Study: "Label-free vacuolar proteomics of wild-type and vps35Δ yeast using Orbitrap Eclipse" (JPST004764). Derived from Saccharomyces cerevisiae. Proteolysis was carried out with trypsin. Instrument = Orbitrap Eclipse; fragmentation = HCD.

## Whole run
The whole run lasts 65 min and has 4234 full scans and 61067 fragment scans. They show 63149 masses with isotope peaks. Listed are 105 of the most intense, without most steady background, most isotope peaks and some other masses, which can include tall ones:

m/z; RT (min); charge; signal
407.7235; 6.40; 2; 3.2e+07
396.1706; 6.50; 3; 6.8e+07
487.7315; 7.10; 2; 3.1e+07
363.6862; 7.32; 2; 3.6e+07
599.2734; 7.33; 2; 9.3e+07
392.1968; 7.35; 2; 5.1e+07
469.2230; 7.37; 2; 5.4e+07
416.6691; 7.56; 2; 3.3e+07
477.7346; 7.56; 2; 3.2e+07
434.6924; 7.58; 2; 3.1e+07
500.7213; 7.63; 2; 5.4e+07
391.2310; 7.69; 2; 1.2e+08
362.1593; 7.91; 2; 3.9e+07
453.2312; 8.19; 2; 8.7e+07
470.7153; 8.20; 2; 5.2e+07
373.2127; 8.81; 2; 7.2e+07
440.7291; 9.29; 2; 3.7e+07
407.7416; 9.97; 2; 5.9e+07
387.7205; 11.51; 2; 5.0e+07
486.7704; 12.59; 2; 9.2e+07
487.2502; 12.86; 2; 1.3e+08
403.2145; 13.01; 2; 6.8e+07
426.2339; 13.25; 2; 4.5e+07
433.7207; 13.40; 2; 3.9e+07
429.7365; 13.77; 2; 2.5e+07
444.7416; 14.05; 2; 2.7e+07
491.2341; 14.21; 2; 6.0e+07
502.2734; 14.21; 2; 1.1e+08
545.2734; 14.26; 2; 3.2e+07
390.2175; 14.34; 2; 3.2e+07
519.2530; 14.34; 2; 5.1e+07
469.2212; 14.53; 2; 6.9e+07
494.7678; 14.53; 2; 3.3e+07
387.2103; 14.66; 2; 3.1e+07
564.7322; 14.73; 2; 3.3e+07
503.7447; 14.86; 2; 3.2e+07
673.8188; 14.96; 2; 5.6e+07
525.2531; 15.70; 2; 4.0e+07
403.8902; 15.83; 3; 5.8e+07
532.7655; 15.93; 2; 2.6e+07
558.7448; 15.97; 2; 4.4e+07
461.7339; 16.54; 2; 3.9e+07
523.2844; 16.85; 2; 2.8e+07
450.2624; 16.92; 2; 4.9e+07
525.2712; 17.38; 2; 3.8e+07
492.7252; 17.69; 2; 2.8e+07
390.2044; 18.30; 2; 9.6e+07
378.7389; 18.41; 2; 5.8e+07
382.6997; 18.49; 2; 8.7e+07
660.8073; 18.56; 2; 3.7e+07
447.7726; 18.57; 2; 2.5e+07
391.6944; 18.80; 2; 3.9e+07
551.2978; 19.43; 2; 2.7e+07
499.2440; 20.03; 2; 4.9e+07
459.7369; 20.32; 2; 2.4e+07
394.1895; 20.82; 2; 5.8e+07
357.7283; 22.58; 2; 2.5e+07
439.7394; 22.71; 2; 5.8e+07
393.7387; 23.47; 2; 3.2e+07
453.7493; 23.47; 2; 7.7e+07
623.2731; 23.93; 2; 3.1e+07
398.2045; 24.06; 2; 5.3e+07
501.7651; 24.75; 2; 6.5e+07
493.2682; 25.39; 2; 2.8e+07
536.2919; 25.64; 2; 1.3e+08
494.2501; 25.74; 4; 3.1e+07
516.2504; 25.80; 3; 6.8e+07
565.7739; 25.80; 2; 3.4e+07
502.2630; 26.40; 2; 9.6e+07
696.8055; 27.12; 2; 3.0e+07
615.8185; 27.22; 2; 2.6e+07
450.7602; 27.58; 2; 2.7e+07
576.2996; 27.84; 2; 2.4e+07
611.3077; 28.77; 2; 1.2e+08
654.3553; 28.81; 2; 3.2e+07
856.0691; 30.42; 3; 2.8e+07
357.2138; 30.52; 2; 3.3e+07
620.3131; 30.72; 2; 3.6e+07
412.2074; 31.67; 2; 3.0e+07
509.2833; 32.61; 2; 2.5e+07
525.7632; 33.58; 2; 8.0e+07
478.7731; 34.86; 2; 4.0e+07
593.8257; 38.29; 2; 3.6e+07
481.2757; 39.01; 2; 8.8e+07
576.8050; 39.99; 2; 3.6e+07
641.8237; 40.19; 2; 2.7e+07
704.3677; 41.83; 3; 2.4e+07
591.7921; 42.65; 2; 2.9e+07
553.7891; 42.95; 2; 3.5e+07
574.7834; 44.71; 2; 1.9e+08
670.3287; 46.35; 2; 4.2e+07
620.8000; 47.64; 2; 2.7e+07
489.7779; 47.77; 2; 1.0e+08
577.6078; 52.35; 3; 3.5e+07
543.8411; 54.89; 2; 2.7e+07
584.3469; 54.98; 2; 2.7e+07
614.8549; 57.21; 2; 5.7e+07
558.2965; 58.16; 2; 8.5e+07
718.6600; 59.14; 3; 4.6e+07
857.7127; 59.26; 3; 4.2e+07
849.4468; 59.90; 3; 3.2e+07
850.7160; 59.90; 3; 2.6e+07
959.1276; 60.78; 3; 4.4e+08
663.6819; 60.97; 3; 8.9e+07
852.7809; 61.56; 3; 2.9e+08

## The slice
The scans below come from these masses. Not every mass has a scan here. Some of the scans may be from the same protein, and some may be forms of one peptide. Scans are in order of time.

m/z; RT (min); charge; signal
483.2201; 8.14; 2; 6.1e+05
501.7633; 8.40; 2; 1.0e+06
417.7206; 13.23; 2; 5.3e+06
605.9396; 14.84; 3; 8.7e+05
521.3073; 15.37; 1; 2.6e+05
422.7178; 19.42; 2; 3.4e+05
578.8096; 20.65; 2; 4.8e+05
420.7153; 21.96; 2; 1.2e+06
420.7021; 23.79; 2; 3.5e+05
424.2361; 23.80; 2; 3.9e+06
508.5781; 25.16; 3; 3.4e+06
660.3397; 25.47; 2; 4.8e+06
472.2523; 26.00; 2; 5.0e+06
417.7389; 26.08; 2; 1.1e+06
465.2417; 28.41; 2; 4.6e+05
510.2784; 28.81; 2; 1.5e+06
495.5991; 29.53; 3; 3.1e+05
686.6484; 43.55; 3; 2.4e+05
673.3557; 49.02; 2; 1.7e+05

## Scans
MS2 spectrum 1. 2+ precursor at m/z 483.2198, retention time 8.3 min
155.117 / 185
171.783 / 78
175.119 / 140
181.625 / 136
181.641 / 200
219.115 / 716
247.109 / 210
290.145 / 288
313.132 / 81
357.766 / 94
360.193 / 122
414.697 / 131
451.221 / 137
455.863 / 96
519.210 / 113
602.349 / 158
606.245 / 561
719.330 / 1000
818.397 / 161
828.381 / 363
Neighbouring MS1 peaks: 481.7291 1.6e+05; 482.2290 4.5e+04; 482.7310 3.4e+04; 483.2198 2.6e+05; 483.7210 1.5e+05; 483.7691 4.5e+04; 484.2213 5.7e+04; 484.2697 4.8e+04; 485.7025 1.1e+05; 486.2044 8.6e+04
Possible peptides:
- M[+15.9949]VLSNDDR: high
Source protein: Autophagy-related protein 21 (ATG21, Q02887)
Annotation: y1 at 175.119; a2 at 219.115; b2 at 247.109; y2 at 290.145; b3 at 360.193; prec-CH4SO^2 at 451.221; y4 at 519.210; y5 at 606.245; y6 at 719.330; y7 at 818.397

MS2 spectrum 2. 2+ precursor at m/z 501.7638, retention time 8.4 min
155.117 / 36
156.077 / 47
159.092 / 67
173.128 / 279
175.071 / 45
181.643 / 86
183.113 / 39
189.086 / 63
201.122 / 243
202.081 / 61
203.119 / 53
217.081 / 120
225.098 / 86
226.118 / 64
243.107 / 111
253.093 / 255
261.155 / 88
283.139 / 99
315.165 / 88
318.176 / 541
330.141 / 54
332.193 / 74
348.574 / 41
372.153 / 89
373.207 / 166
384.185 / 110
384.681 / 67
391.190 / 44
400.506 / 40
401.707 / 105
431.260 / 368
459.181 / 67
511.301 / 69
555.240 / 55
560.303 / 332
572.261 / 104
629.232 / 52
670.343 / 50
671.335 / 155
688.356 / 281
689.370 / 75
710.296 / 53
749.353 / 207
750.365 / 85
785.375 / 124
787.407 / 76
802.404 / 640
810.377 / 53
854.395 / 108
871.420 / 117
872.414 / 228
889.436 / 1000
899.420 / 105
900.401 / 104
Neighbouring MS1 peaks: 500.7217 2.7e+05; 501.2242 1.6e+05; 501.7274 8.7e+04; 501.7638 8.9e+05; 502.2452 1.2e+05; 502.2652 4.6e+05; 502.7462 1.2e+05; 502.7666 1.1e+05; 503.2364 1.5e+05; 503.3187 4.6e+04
Possible peptides:
- LSNQEIGNK: high
Source protein: Polyamine N-acetyltransferase 1 (PAA1, Q12447)
Annotation: a2 at 173.128; b2-H2O at 183.113; b2 at 201.122; SN internal at 202.081; NQ internal at 243.107; y2 at 261.155; b3 at 315.165; y3 at 318.176; SNQ internal at 330.141; NQE internal at 372.153; y7^2 at 401.707; y4 at 431.260; SNQE internal at 459.181; b5-NH3 at 555.240; y5 at 560.303; b5 at 572.261; y6-H2O at 670.343; y6-NH3 at 671.335; y6 at 688.356; y7-NH3 at 785.375; y7 at 802.404; y8-H2O at 871.420; y8-NH3 at 872.414; y8 at 889.436

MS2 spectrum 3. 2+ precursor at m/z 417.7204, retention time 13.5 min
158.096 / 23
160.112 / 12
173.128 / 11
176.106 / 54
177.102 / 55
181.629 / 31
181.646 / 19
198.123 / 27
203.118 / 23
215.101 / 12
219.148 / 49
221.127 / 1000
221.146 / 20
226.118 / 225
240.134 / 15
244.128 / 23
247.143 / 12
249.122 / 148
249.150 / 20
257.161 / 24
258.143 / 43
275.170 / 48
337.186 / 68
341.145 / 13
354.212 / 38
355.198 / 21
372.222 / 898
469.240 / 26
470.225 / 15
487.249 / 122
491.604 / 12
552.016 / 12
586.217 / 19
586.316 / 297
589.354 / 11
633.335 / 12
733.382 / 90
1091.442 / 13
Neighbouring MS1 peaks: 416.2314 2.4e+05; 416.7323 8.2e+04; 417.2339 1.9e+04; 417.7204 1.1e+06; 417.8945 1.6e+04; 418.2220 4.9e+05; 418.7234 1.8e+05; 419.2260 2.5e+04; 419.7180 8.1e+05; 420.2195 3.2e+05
Possible peptides:
- TFVDPQK: high
Source protein: Dipeptidyl aminopeptidase B (DAP2, P18962)
Annotation: PQ-CO internal at 198.123; VD internal at 215.101; FV-CO internal at 219.148; a2 at 221.127; PQ internal at 226.118; y4^2 at 244.128; FV internal at 247.143; b2 at 249.122; y2-H2O at 257.161; y2-NH3 at 258.143; y2 at 275.170; DPQ internal at 341.145; y3-H2O at 354.212; y3-NH3 at 355.198; y3 at 372.222; y4-H2O at 469.240; y4-NH3 at 470.225; y4 at 487.249; y5 at 586.316; y6 at 733.382

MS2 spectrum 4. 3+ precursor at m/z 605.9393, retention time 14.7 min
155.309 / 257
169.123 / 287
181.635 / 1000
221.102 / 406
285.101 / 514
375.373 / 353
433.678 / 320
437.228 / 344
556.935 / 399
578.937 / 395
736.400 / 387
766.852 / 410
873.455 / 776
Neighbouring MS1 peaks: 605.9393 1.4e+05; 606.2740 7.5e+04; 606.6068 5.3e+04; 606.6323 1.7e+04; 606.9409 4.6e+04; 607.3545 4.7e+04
Possible peptides:
- M[+15.9949]HGTGDDNVHFQNSLK: low
Source protein: Dipeptidyl aminopeptidase B (DAP2, P18962), if the peptide is right
Annotation: b2-CH4SO at 221.102; b2 at 285.101; y7^2 at 437.228; y6 at 736.400; y7 at 873.455

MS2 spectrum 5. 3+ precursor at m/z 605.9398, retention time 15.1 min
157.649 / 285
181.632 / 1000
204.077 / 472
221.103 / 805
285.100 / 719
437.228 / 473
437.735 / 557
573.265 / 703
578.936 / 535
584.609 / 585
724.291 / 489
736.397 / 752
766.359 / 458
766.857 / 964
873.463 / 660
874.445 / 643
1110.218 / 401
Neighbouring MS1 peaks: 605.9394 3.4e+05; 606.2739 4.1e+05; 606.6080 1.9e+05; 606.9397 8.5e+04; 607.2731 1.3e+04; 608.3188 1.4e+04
Possible peptides:
- M[+15.9949]HGTGDDNVHFQNSLK: low
Source protein: Dipeptidyl aminopeptidase B (DAP2, P18962), if the peptide is right
Annotation: b2-CH4SO at 221.103; b2 at 285.100; y7^2 at 437.228; prec-CH4SO^3 at 584.609; y6 at 736.397; y14^2 at 766.359; y7 at 873.463

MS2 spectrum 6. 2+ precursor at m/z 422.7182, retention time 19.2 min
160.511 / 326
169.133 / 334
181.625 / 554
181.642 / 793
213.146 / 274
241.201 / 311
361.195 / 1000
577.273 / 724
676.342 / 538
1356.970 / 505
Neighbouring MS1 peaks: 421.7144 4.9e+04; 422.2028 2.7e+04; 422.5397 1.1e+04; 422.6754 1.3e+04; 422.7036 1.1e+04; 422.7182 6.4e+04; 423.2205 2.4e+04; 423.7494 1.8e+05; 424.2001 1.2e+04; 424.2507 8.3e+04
Possible peptides:
- APVTDWR: high
Source protein: Dipeptidyl aminopeptidase B (DAP2, P18962)
Annotation: y2 at 361.195; y4 at 577.273; y5 at 676.342

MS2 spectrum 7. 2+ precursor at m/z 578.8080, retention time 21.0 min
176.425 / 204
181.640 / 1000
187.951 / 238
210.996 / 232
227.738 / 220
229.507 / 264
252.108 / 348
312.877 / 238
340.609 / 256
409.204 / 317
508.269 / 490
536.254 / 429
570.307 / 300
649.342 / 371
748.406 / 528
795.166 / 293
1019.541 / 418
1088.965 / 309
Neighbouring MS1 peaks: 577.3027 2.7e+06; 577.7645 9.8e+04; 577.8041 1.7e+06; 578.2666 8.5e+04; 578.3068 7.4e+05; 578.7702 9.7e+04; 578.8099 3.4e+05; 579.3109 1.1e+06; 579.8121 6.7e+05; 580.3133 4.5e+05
Possible peptides:
- HNANVIVFDK: high
Source protein: Dipeptidyl aminopeptidase B (DAP2, P18962)
Annotation: b2 at 252.108; y3 at 409.204; y4 at 508.269; b5 at 536.254; b6 at 649.342; b7 at 748.406; y9 at 1019.541

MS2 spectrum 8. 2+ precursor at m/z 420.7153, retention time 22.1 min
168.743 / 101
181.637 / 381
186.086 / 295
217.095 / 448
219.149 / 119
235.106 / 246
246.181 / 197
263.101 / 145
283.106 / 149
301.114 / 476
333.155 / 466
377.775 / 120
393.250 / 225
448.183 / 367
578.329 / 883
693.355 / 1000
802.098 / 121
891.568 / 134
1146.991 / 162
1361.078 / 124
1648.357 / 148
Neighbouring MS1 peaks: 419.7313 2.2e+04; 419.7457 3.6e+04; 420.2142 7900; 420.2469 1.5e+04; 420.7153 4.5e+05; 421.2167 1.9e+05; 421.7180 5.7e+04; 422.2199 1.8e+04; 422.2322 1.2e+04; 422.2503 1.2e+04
Possible peptides:
- FDGQFVK: fairly high
Source protein: Dipeptidyl aminopeptidase B (DAP2, P18962)
Annotation: GQ internal at 186.086; a2 at 235.106; y2 at 246.181; b2 at 263.101; DGQ internal at 301.114; GQF internal at 333.155; y3 at 393.250; b4 at 448.183; y5 at 578.329; y6 at 693.355

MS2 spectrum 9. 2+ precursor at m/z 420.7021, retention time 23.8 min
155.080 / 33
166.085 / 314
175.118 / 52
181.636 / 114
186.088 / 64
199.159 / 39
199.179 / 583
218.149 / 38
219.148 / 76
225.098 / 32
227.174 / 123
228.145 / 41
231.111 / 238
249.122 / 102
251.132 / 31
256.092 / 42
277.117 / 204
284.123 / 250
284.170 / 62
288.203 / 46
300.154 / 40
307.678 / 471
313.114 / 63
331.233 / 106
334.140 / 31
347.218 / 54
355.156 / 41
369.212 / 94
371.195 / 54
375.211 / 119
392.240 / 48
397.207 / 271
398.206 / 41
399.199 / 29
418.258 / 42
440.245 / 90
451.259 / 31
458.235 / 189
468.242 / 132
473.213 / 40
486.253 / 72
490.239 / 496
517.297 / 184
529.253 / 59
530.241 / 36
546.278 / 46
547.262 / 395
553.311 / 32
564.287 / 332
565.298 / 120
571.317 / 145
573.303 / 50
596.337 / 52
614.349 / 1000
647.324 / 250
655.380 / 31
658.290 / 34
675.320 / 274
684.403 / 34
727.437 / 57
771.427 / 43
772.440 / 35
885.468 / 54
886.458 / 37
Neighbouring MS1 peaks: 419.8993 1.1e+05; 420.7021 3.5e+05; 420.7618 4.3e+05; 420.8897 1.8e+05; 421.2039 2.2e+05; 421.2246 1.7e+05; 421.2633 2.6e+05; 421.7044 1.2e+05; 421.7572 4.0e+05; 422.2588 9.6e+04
Possible peptides:
- RAFDGQF: high
Source protein: Dipeptidyl aminopeptidase B (DAP2, P18962)
Annotation: y1 at 166.085; b2 at 228.145; y2-NH3 at 277.117; y3-NH3 at 334.140; a3 at 347.218; b3 at 375.211; b4-NH3 at 473.213; b4 at 490.239; b5-H2O at 529.253; b5 at 547.262; a6 at 647.324; b6-NH3 at 658.290; b6 at 675.320

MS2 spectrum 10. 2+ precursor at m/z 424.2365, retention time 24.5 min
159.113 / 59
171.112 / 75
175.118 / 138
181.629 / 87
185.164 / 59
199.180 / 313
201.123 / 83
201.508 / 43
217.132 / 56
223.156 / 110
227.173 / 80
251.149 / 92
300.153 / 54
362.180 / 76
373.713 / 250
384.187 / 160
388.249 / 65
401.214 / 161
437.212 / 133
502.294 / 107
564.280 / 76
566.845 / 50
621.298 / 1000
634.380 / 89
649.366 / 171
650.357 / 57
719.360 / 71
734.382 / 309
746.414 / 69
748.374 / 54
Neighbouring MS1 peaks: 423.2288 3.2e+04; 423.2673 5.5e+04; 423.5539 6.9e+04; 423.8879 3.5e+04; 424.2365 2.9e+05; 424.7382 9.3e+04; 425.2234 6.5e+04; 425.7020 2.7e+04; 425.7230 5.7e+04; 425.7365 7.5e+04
Possible peptides:
- LLGYPER: high
Source protein: Ferric reductase transmembrane component 6 (FRE6, Q12473)
Annotation: LG internal at 171.112; y1 at 175.118; a2 at 199.180; b2 at 227.173; y3-NH3 at 384.187; y3 at 401.214; y4 at 564.280; y5 at 621.298; y6 at 734.382

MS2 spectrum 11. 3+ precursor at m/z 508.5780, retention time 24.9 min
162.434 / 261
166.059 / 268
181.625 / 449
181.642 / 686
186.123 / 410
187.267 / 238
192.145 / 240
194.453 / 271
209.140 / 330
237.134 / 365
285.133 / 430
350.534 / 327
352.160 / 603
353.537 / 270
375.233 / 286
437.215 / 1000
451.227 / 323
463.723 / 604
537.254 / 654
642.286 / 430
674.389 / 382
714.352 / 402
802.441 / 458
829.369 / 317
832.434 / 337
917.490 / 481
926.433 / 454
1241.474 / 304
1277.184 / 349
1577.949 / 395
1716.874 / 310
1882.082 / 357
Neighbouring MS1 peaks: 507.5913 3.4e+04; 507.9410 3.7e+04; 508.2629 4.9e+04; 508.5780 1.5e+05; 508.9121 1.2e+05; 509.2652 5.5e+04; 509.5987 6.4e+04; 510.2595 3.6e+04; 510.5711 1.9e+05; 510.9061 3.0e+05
Possible peptides:
- DVHVFPDSDHSIR: high
Source protein: Dipeptidyl aminopeptidase B (DAP2, P18962)
Annotation: b3 at 352.160; y3 at 375.233; y11^3 at 437.215; b4 at 451.227; y8^2 at 463.723; y9^2 at 537.254; y6 at 714.352; y7 at 829.369; y8 at 926.433

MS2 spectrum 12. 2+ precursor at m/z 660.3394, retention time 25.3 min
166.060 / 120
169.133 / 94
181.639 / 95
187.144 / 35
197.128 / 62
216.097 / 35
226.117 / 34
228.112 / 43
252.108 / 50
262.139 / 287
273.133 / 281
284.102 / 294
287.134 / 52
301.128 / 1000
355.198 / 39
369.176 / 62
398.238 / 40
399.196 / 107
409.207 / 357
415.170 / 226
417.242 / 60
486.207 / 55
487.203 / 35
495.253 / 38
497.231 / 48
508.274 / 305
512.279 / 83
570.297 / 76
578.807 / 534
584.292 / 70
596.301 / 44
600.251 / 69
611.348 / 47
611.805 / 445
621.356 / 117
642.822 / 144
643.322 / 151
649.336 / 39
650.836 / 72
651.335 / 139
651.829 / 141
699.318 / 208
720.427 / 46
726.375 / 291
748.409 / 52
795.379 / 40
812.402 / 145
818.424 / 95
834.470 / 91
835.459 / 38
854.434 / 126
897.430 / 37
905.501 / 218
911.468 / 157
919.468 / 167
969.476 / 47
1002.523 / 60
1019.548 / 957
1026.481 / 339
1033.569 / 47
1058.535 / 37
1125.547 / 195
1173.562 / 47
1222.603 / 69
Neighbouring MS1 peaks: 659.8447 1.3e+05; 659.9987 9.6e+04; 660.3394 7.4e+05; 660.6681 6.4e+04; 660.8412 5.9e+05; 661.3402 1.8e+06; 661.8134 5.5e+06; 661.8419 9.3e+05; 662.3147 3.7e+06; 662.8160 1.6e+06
Against scan 7, this peptide measures about 163.06 Da heavier. The peaks in common include that scan's y3, y4 and y9. Moved by the same mass: scan 7's b2 to 415.170 (b3 here), b5 to 699.318 (b6 here), b6 to 812.402 (b7 here), b7 to 911.468 (b8 here).
Possible peptides:
- YHNANVIVFDK: high
Source protein: Dipeptidyl aminopeptidase B (DAP2, P18962)
Annotation: HN internal at 252.108; y2 at 262.139; a2 at 273.133; b2 at 301.128; ANVI internal at 398.238; NANV internal at 399.196; y3 at 409.207; b3 at 415.170; b4 at 486.207; y4 at 508.274; y10-NH3^2 at 570.297; y10^2 at 578.807; b5 at 600.251; y5 at 621.356; prec-H2O^2 at 651.335; prec-NH3^2 at 651.829; b6 at 699.318; y6 at 720.427; b7-NH3 at 795.379; b7 at 812.402; y7 at 834.470; y8 at 905.501; b8 at 911.468; y9-NH3 at 1002.523; y9 at 1019.548; b9 at 1058.535; b10 at 1173.562

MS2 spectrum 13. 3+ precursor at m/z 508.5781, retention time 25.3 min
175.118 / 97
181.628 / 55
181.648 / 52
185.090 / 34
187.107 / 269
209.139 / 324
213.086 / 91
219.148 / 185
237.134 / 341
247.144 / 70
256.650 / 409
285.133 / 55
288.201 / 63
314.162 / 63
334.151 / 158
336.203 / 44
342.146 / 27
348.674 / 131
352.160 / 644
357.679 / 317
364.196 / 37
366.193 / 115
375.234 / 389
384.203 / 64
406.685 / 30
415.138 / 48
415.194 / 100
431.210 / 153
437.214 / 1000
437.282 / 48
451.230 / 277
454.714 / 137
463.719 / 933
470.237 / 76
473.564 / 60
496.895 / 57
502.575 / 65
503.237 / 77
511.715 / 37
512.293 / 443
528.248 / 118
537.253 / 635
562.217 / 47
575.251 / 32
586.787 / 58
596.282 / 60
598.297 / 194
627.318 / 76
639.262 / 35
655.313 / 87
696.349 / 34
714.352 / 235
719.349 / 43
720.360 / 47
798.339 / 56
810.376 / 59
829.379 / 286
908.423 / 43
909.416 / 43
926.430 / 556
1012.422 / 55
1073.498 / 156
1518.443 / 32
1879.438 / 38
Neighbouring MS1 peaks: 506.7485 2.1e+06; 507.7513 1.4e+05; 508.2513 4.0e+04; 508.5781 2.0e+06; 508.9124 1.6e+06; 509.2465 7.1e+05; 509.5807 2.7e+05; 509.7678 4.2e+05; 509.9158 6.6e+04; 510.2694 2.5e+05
Same precursor as scan 11 and at about the same time. Recurring here: scan 11's b4, y3, y6, y7, y8, y8^2, y9^2 and y11^3.
Possible peptides:
- DVHVFPDSDHSIR: high
Source protein: Dipeptidyl aminopeptidase B (DAP2, P18962)
Annotation: y1 at 175.118; PD-CO internal at 185.090; a2 at 187.107; VH-CO internal at 209.139; PD internal at 213.086; VF-CO internal at 219.148; VH internal at 237.134; VF internal at 247.144; y4^2 at 256.650; y2 at 288.201; y5^2 at 314.162; b3-H2O at 334.151; VHV internal at 336.203; y6-H2O^2 at 348.674; b3 at 352.160; y6^2 at 357.679; y3 at 375.234; HVF internal at 384.203; y7^2 at 415.194; y11^3 at 437.214; b4 at 451.230; y8-H2O^2 at 454.714; y8^2 at 463.719; y12^3 at 470.237; prec-H2O^3 at 502.575; y4 at 512.293; y9-H2O^2 at 528.248; y9^2 at 537.253; b10^2 at 575.251; y10^2 at 586.787; b5 at 598.297; y5 at 627.318; y11^2 at 655.313; y6 at 714.352; b7 at 810.376; y7 at 829.379; y8-H2O at 908.423; y8 at 926.430; y9 at 1073.498

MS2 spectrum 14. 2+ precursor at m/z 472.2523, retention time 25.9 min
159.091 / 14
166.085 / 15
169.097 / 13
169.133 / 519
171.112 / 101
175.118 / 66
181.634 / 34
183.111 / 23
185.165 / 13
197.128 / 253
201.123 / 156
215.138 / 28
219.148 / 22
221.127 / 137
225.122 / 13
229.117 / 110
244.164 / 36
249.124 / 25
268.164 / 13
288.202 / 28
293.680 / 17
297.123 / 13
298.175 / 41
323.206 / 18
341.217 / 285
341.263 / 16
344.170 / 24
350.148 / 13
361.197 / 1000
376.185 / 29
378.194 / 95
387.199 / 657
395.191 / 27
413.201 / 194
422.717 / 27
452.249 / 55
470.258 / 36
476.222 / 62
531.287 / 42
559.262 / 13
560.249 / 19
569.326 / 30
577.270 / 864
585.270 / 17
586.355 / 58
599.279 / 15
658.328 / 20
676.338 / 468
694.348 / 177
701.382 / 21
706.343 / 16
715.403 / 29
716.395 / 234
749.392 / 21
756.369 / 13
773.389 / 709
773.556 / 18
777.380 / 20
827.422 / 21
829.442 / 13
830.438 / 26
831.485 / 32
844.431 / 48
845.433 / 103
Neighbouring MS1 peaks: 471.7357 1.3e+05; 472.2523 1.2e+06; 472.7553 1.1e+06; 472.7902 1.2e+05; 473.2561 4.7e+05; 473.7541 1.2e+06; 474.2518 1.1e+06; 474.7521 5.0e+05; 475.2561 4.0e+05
Relative to scan 6, this peptide measures about 99.07 Da heavier. The peaks in common include scan 6's y2, y4 and y5.
Possible peptides:
- VAPVTDWR: high
Source protein: Dipeptidyl aminopeptidase B (DAP2, P18962)
Annotation: immonium W at 159.091; AP internal at 169.097; PV-CO internal at 169.133; b2 at 171.112; y1 at 175.118; VT-H2O internal at 183.111; PV internal at 197.128; VT internal at 201.123; b3 at 268.164; PVT internal at 298.175; y2-NH3 at 344.170; y2 at 361.197; y6-H2O^2 at 378.194; y6^2 at 387.199; PVTD internal at 413.201; y7^2 at 422.717; y3 at 476.222; y4-H2O at 559.262; y4-NH3 at 560.249; y4 at 577.270; PVTDW internal at 599.279; y5-H2O at 658.328; y5 at 676.338; y6-NH3 at 756.369; y6 at 773.389; y7 at 844.431

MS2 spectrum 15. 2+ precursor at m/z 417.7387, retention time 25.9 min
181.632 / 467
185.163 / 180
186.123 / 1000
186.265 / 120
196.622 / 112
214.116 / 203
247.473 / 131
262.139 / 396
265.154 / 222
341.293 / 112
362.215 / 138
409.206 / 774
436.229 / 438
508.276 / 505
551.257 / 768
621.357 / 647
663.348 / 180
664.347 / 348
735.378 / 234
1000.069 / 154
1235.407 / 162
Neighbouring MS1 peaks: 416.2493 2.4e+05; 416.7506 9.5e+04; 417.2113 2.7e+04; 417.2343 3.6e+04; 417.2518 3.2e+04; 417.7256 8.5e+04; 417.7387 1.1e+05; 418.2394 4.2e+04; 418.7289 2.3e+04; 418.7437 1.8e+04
Relative to scan 7, this peptide measures about 322.14 Da lighter. Recurring here: scan 7's y3 and y4. Moved by the same mass: scan 7's b5 to 214.116 (b2 here).
Possible peptides:
- NVIVFDK: high
Source protein: Dipeptidyl aminopeptidase B (DAP2, P18962)
Annotation: a2 at 186.123; b2 at 214.116; y2 at 262.139; y3 at 409.206; y4 at 508.276; y5 at 621.357

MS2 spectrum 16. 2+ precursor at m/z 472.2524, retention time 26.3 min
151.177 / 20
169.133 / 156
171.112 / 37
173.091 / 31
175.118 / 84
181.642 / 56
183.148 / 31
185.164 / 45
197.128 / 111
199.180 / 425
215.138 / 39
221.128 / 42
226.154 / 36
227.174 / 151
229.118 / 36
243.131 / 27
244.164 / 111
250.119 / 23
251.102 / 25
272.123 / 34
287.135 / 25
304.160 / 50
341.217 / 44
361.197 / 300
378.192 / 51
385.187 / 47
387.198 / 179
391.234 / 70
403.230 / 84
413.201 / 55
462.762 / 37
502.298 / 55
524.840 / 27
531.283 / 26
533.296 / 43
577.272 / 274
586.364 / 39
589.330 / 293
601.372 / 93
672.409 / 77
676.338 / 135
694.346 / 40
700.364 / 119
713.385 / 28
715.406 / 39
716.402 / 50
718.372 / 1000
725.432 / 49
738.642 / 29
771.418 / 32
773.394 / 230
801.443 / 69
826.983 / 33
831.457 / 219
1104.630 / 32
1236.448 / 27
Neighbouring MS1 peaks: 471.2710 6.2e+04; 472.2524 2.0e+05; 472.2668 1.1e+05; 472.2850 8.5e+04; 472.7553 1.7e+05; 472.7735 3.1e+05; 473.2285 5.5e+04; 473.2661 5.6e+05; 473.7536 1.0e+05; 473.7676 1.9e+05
Same precursor as scan 14 and at about the same time. Shared peaks include that scan's b2, y1, y2, y4, y5, y6 and y6^2.
Possible peptides:
- VAPVTDWR: high
Source protein: Dipeptidyl aminopeptidase B (DAP2, P18962)
Annotation: b2 at 171.112; y1 at 175.118; y2 at 361.197; y6-H2O^2 at 378.192; y6^2 at 387.198; PVTD internal at 413.201; y4 at 577.272; y5 at 676.338; y6 at 773.394

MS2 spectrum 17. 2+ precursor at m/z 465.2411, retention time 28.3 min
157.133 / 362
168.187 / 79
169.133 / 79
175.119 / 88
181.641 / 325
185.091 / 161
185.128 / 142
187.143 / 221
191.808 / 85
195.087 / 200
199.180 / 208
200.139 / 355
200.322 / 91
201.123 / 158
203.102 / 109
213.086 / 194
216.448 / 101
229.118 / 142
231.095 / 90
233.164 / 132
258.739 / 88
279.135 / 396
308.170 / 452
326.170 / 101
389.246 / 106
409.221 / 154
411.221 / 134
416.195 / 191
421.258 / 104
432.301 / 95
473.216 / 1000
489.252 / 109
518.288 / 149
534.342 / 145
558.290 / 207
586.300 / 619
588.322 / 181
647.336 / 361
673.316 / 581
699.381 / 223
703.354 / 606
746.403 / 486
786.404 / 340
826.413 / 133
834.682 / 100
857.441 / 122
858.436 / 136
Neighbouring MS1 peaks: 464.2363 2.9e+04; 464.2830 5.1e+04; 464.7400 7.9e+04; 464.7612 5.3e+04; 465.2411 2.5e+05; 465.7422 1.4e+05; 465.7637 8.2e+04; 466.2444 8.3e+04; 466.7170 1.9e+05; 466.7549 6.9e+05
Possible peptides:
- ETLIGHIM[+15.9949]: high
Source protein: Polyamine N-acetyltransferase 1 (PAA1, Q12447)
Annotation: a2 at 203.102; b2-H2O at 213.086; b2 at 231.095; y2 at 279.135; IGH internal at 308.170; b3-H2O at 326.170; y4-CH4SO at 409.221; y3 at 416.195; y4 at 473.216; y5 at 586.300; y6 at 699.381

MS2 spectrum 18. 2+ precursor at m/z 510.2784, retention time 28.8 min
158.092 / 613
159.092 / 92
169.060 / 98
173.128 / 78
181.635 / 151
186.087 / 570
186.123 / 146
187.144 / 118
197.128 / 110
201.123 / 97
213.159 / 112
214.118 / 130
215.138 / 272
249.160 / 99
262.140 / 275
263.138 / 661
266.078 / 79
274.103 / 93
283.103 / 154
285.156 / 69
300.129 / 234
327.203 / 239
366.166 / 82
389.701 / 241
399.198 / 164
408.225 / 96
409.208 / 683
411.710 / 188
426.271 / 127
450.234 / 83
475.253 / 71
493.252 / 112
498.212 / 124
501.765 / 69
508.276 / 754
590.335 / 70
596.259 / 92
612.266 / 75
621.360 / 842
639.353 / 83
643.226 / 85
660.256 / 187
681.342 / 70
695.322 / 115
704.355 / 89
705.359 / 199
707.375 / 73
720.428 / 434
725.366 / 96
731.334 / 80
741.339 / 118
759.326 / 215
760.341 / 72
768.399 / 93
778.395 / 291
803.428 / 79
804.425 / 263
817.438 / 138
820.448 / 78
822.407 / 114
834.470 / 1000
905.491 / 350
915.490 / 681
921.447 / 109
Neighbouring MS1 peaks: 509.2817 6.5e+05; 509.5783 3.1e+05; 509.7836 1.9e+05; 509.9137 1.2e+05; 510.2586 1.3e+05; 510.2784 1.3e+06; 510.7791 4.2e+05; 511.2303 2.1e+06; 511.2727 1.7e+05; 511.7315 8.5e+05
Against scan 7, this peptide measures about 137.06 Da lighter. The peaks in common include that scan's y3 and y4. Moved by the same mass: scan 7's b5 to 399.198 (b4 here).
Possible peptides:
- NANVIVFDK: high
Source protein: Dipeptidyl aminopeptidase B (DAP2, P18962)
Annotation: a2 at 158.092; b2-NH3 at 169.060; b2 at 186.087; NV-CO internal at 186.123; VI internal at 213.159; NV internal at 214.118; y2 at 262.140; b3-NH3 at 283.103; ANV internal at 285.156; b3 at 300.129; NVI internal at 327.203; b4 at 399.198; y3 at 409.208; NVIV internal at 426.271; IVFD internal at 475.253; prec-NH3^2 at 501.765; y4 at 508.276; y5 at 621.360; y6 at 720.428; y7-NH3 at 817.438; y7 at 834.470

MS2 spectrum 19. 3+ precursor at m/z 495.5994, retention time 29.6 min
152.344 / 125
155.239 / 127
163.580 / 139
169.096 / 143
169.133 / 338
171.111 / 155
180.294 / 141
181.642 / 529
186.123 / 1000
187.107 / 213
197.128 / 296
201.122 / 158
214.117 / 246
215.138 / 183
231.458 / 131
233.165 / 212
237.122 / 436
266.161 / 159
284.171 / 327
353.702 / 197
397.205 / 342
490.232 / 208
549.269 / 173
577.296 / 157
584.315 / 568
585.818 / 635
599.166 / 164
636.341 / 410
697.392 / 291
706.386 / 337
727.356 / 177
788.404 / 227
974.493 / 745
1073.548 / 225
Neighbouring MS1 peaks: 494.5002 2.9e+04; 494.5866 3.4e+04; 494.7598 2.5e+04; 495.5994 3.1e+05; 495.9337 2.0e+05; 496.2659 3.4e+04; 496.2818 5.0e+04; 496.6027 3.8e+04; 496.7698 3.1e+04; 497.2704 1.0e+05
Possible peptides:
- NVTPVNYLNSVHK: high
Source protein: Autophagy-related protein 21 (ATG21, Q02887)
Annotation: SV-H2O internal at 169.096; PV-CO internal at 169.133; a2 at 186.123; SV internal at 187.107; PV internal at 197.128; VT internal at 201.122; b2 at 214.117; y2-H2O at 266.161; y2 at 284.171; y10-NH3^2 at 577.296; y5 at 584.315; y10^2 at 585.818; y11^2 at 636.341; y6 at 697.392; b7 at 788.404; y8 at 974.493

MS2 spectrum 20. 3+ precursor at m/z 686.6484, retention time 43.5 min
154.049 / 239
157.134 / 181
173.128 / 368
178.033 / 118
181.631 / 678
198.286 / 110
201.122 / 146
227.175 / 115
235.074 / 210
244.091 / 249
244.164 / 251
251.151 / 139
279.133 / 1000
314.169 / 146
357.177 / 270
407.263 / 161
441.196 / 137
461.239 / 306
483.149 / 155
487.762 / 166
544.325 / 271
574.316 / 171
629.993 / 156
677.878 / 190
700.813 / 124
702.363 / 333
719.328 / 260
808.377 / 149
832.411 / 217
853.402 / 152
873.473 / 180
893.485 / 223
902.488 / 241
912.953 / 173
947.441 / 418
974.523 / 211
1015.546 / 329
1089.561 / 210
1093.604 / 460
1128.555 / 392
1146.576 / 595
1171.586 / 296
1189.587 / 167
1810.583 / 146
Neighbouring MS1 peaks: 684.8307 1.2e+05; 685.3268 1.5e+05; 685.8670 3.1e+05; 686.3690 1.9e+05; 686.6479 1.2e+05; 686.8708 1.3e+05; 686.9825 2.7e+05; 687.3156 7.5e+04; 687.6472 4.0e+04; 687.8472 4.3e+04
Possible peptides:
- SM[+15.9949]TM[+15.9949]IGC[+57.0215]VGDTDTIHLFK: fairly high
Source protein: Autophagy-related protein 21 (ATG21, Q02887)
Annotation: b2 at 235.074; y3 at 407.263; b4 at 483.149; y8^2 at 487.762; y4 at 544.325; y15-NH3^2 at 853.402; y7 at 873.473; y8 at 974.523; y9 at 1089.561; y10-H2O at 1128.555; y10 at 1146.576

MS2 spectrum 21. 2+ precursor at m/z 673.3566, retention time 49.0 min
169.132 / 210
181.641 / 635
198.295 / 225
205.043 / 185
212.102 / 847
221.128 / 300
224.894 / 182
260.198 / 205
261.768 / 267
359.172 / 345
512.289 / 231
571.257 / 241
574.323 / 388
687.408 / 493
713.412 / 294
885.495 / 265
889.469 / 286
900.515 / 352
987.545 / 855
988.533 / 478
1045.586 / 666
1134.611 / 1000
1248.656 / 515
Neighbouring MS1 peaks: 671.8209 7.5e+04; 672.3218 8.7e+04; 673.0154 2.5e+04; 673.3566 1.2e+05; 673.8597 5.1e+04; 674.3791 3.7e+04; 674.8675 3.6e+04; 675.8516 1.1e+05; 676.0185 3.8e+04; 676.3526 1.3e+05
Possible peptides:
- PNFSNVIENAIK: high
Source protein: Ferric reductase transmembrane component 6 (FRE6, Q12473)
Annotation: b2 at 212.102; y2 at 260.198; b3 at 359.172; y5 at 574.323; y6 at 687.408; y8 at 900.515; y9 at 987.545; y10 at 1134.611; y11 at 1248.656

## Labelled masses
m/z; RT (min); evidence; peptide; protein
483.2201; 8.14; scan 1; M[+15.9949]VLSNDDR; ATG21
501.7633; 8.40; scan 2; LSNQEIGNK; PAA1
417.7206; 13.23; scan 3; TFVDPQK; DAP2
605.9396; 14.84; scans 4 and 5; M[+15.9949]HGTGDDNVHFQNSLK (uncertain); DAP2, if the peptide is right
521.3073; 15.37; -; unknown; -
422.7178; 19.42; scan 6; APVTDWR; DAP2
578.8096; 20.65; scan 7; HNANVIVFDK; DAP2
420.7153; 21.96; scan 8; FDGQFVK; DAP2
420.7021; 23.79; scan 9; RAFDGQF; DAP2
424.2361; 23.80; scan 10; LLGYPER; FRE6
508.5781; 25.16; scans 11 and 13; DVHVFPDSDHSIR; DAP2
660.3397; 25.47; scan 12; YHNANVIVFDK; DAP2
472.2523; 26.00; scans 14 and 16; VAPVTDWR; DAP2
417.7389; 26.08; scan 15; NVIVFDK; DAP2
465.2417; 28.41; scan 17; ETLIGHIM[+15.9949]; PAA1
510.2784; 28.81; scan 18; NANVIVFDK; DAP2
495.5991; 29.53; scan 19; NVTPVNYLNSVHK; ATG21
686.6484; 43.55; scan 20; SM[+15.9949]TM[+15.9949]IGC[+57.0215]VGDTDTIHLFK; ATG21
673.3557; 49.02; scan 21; PNFSNVIENAIK; FRE6

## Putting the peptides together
- Scans 1, 19 and 20: 3 peptides of Autophagy-related protein 21 (ATG21, Q02887). These scans cover residues 246-253, 284-296 and 359-376 of its 496 residues.
- Scans 2 and 17: 2 peptides of Polyamine N-acetyltransferase 1 (PAA1, Q12447). These scans cover residues 71-78 and 131-139 of its 191 residues.
- Scans 3, 6, 7, 8, 9, 11, 12, 13, 14, 15, 16 and 18: 10 peptides of Dipeptidyl aminopeptidase B (DAP2, P18962). These scans cover residues 666-672, 703-710, 780-803 and 810-818 of its 818 residues. Scans 4 and 5 may belong here too.
- Scans 10 and 21: 2 peptides of Ferric reductase transmembrane component 6 (FRE6, Q12473). These scans cover residues 654-665 and 695-701 of its 712 residues.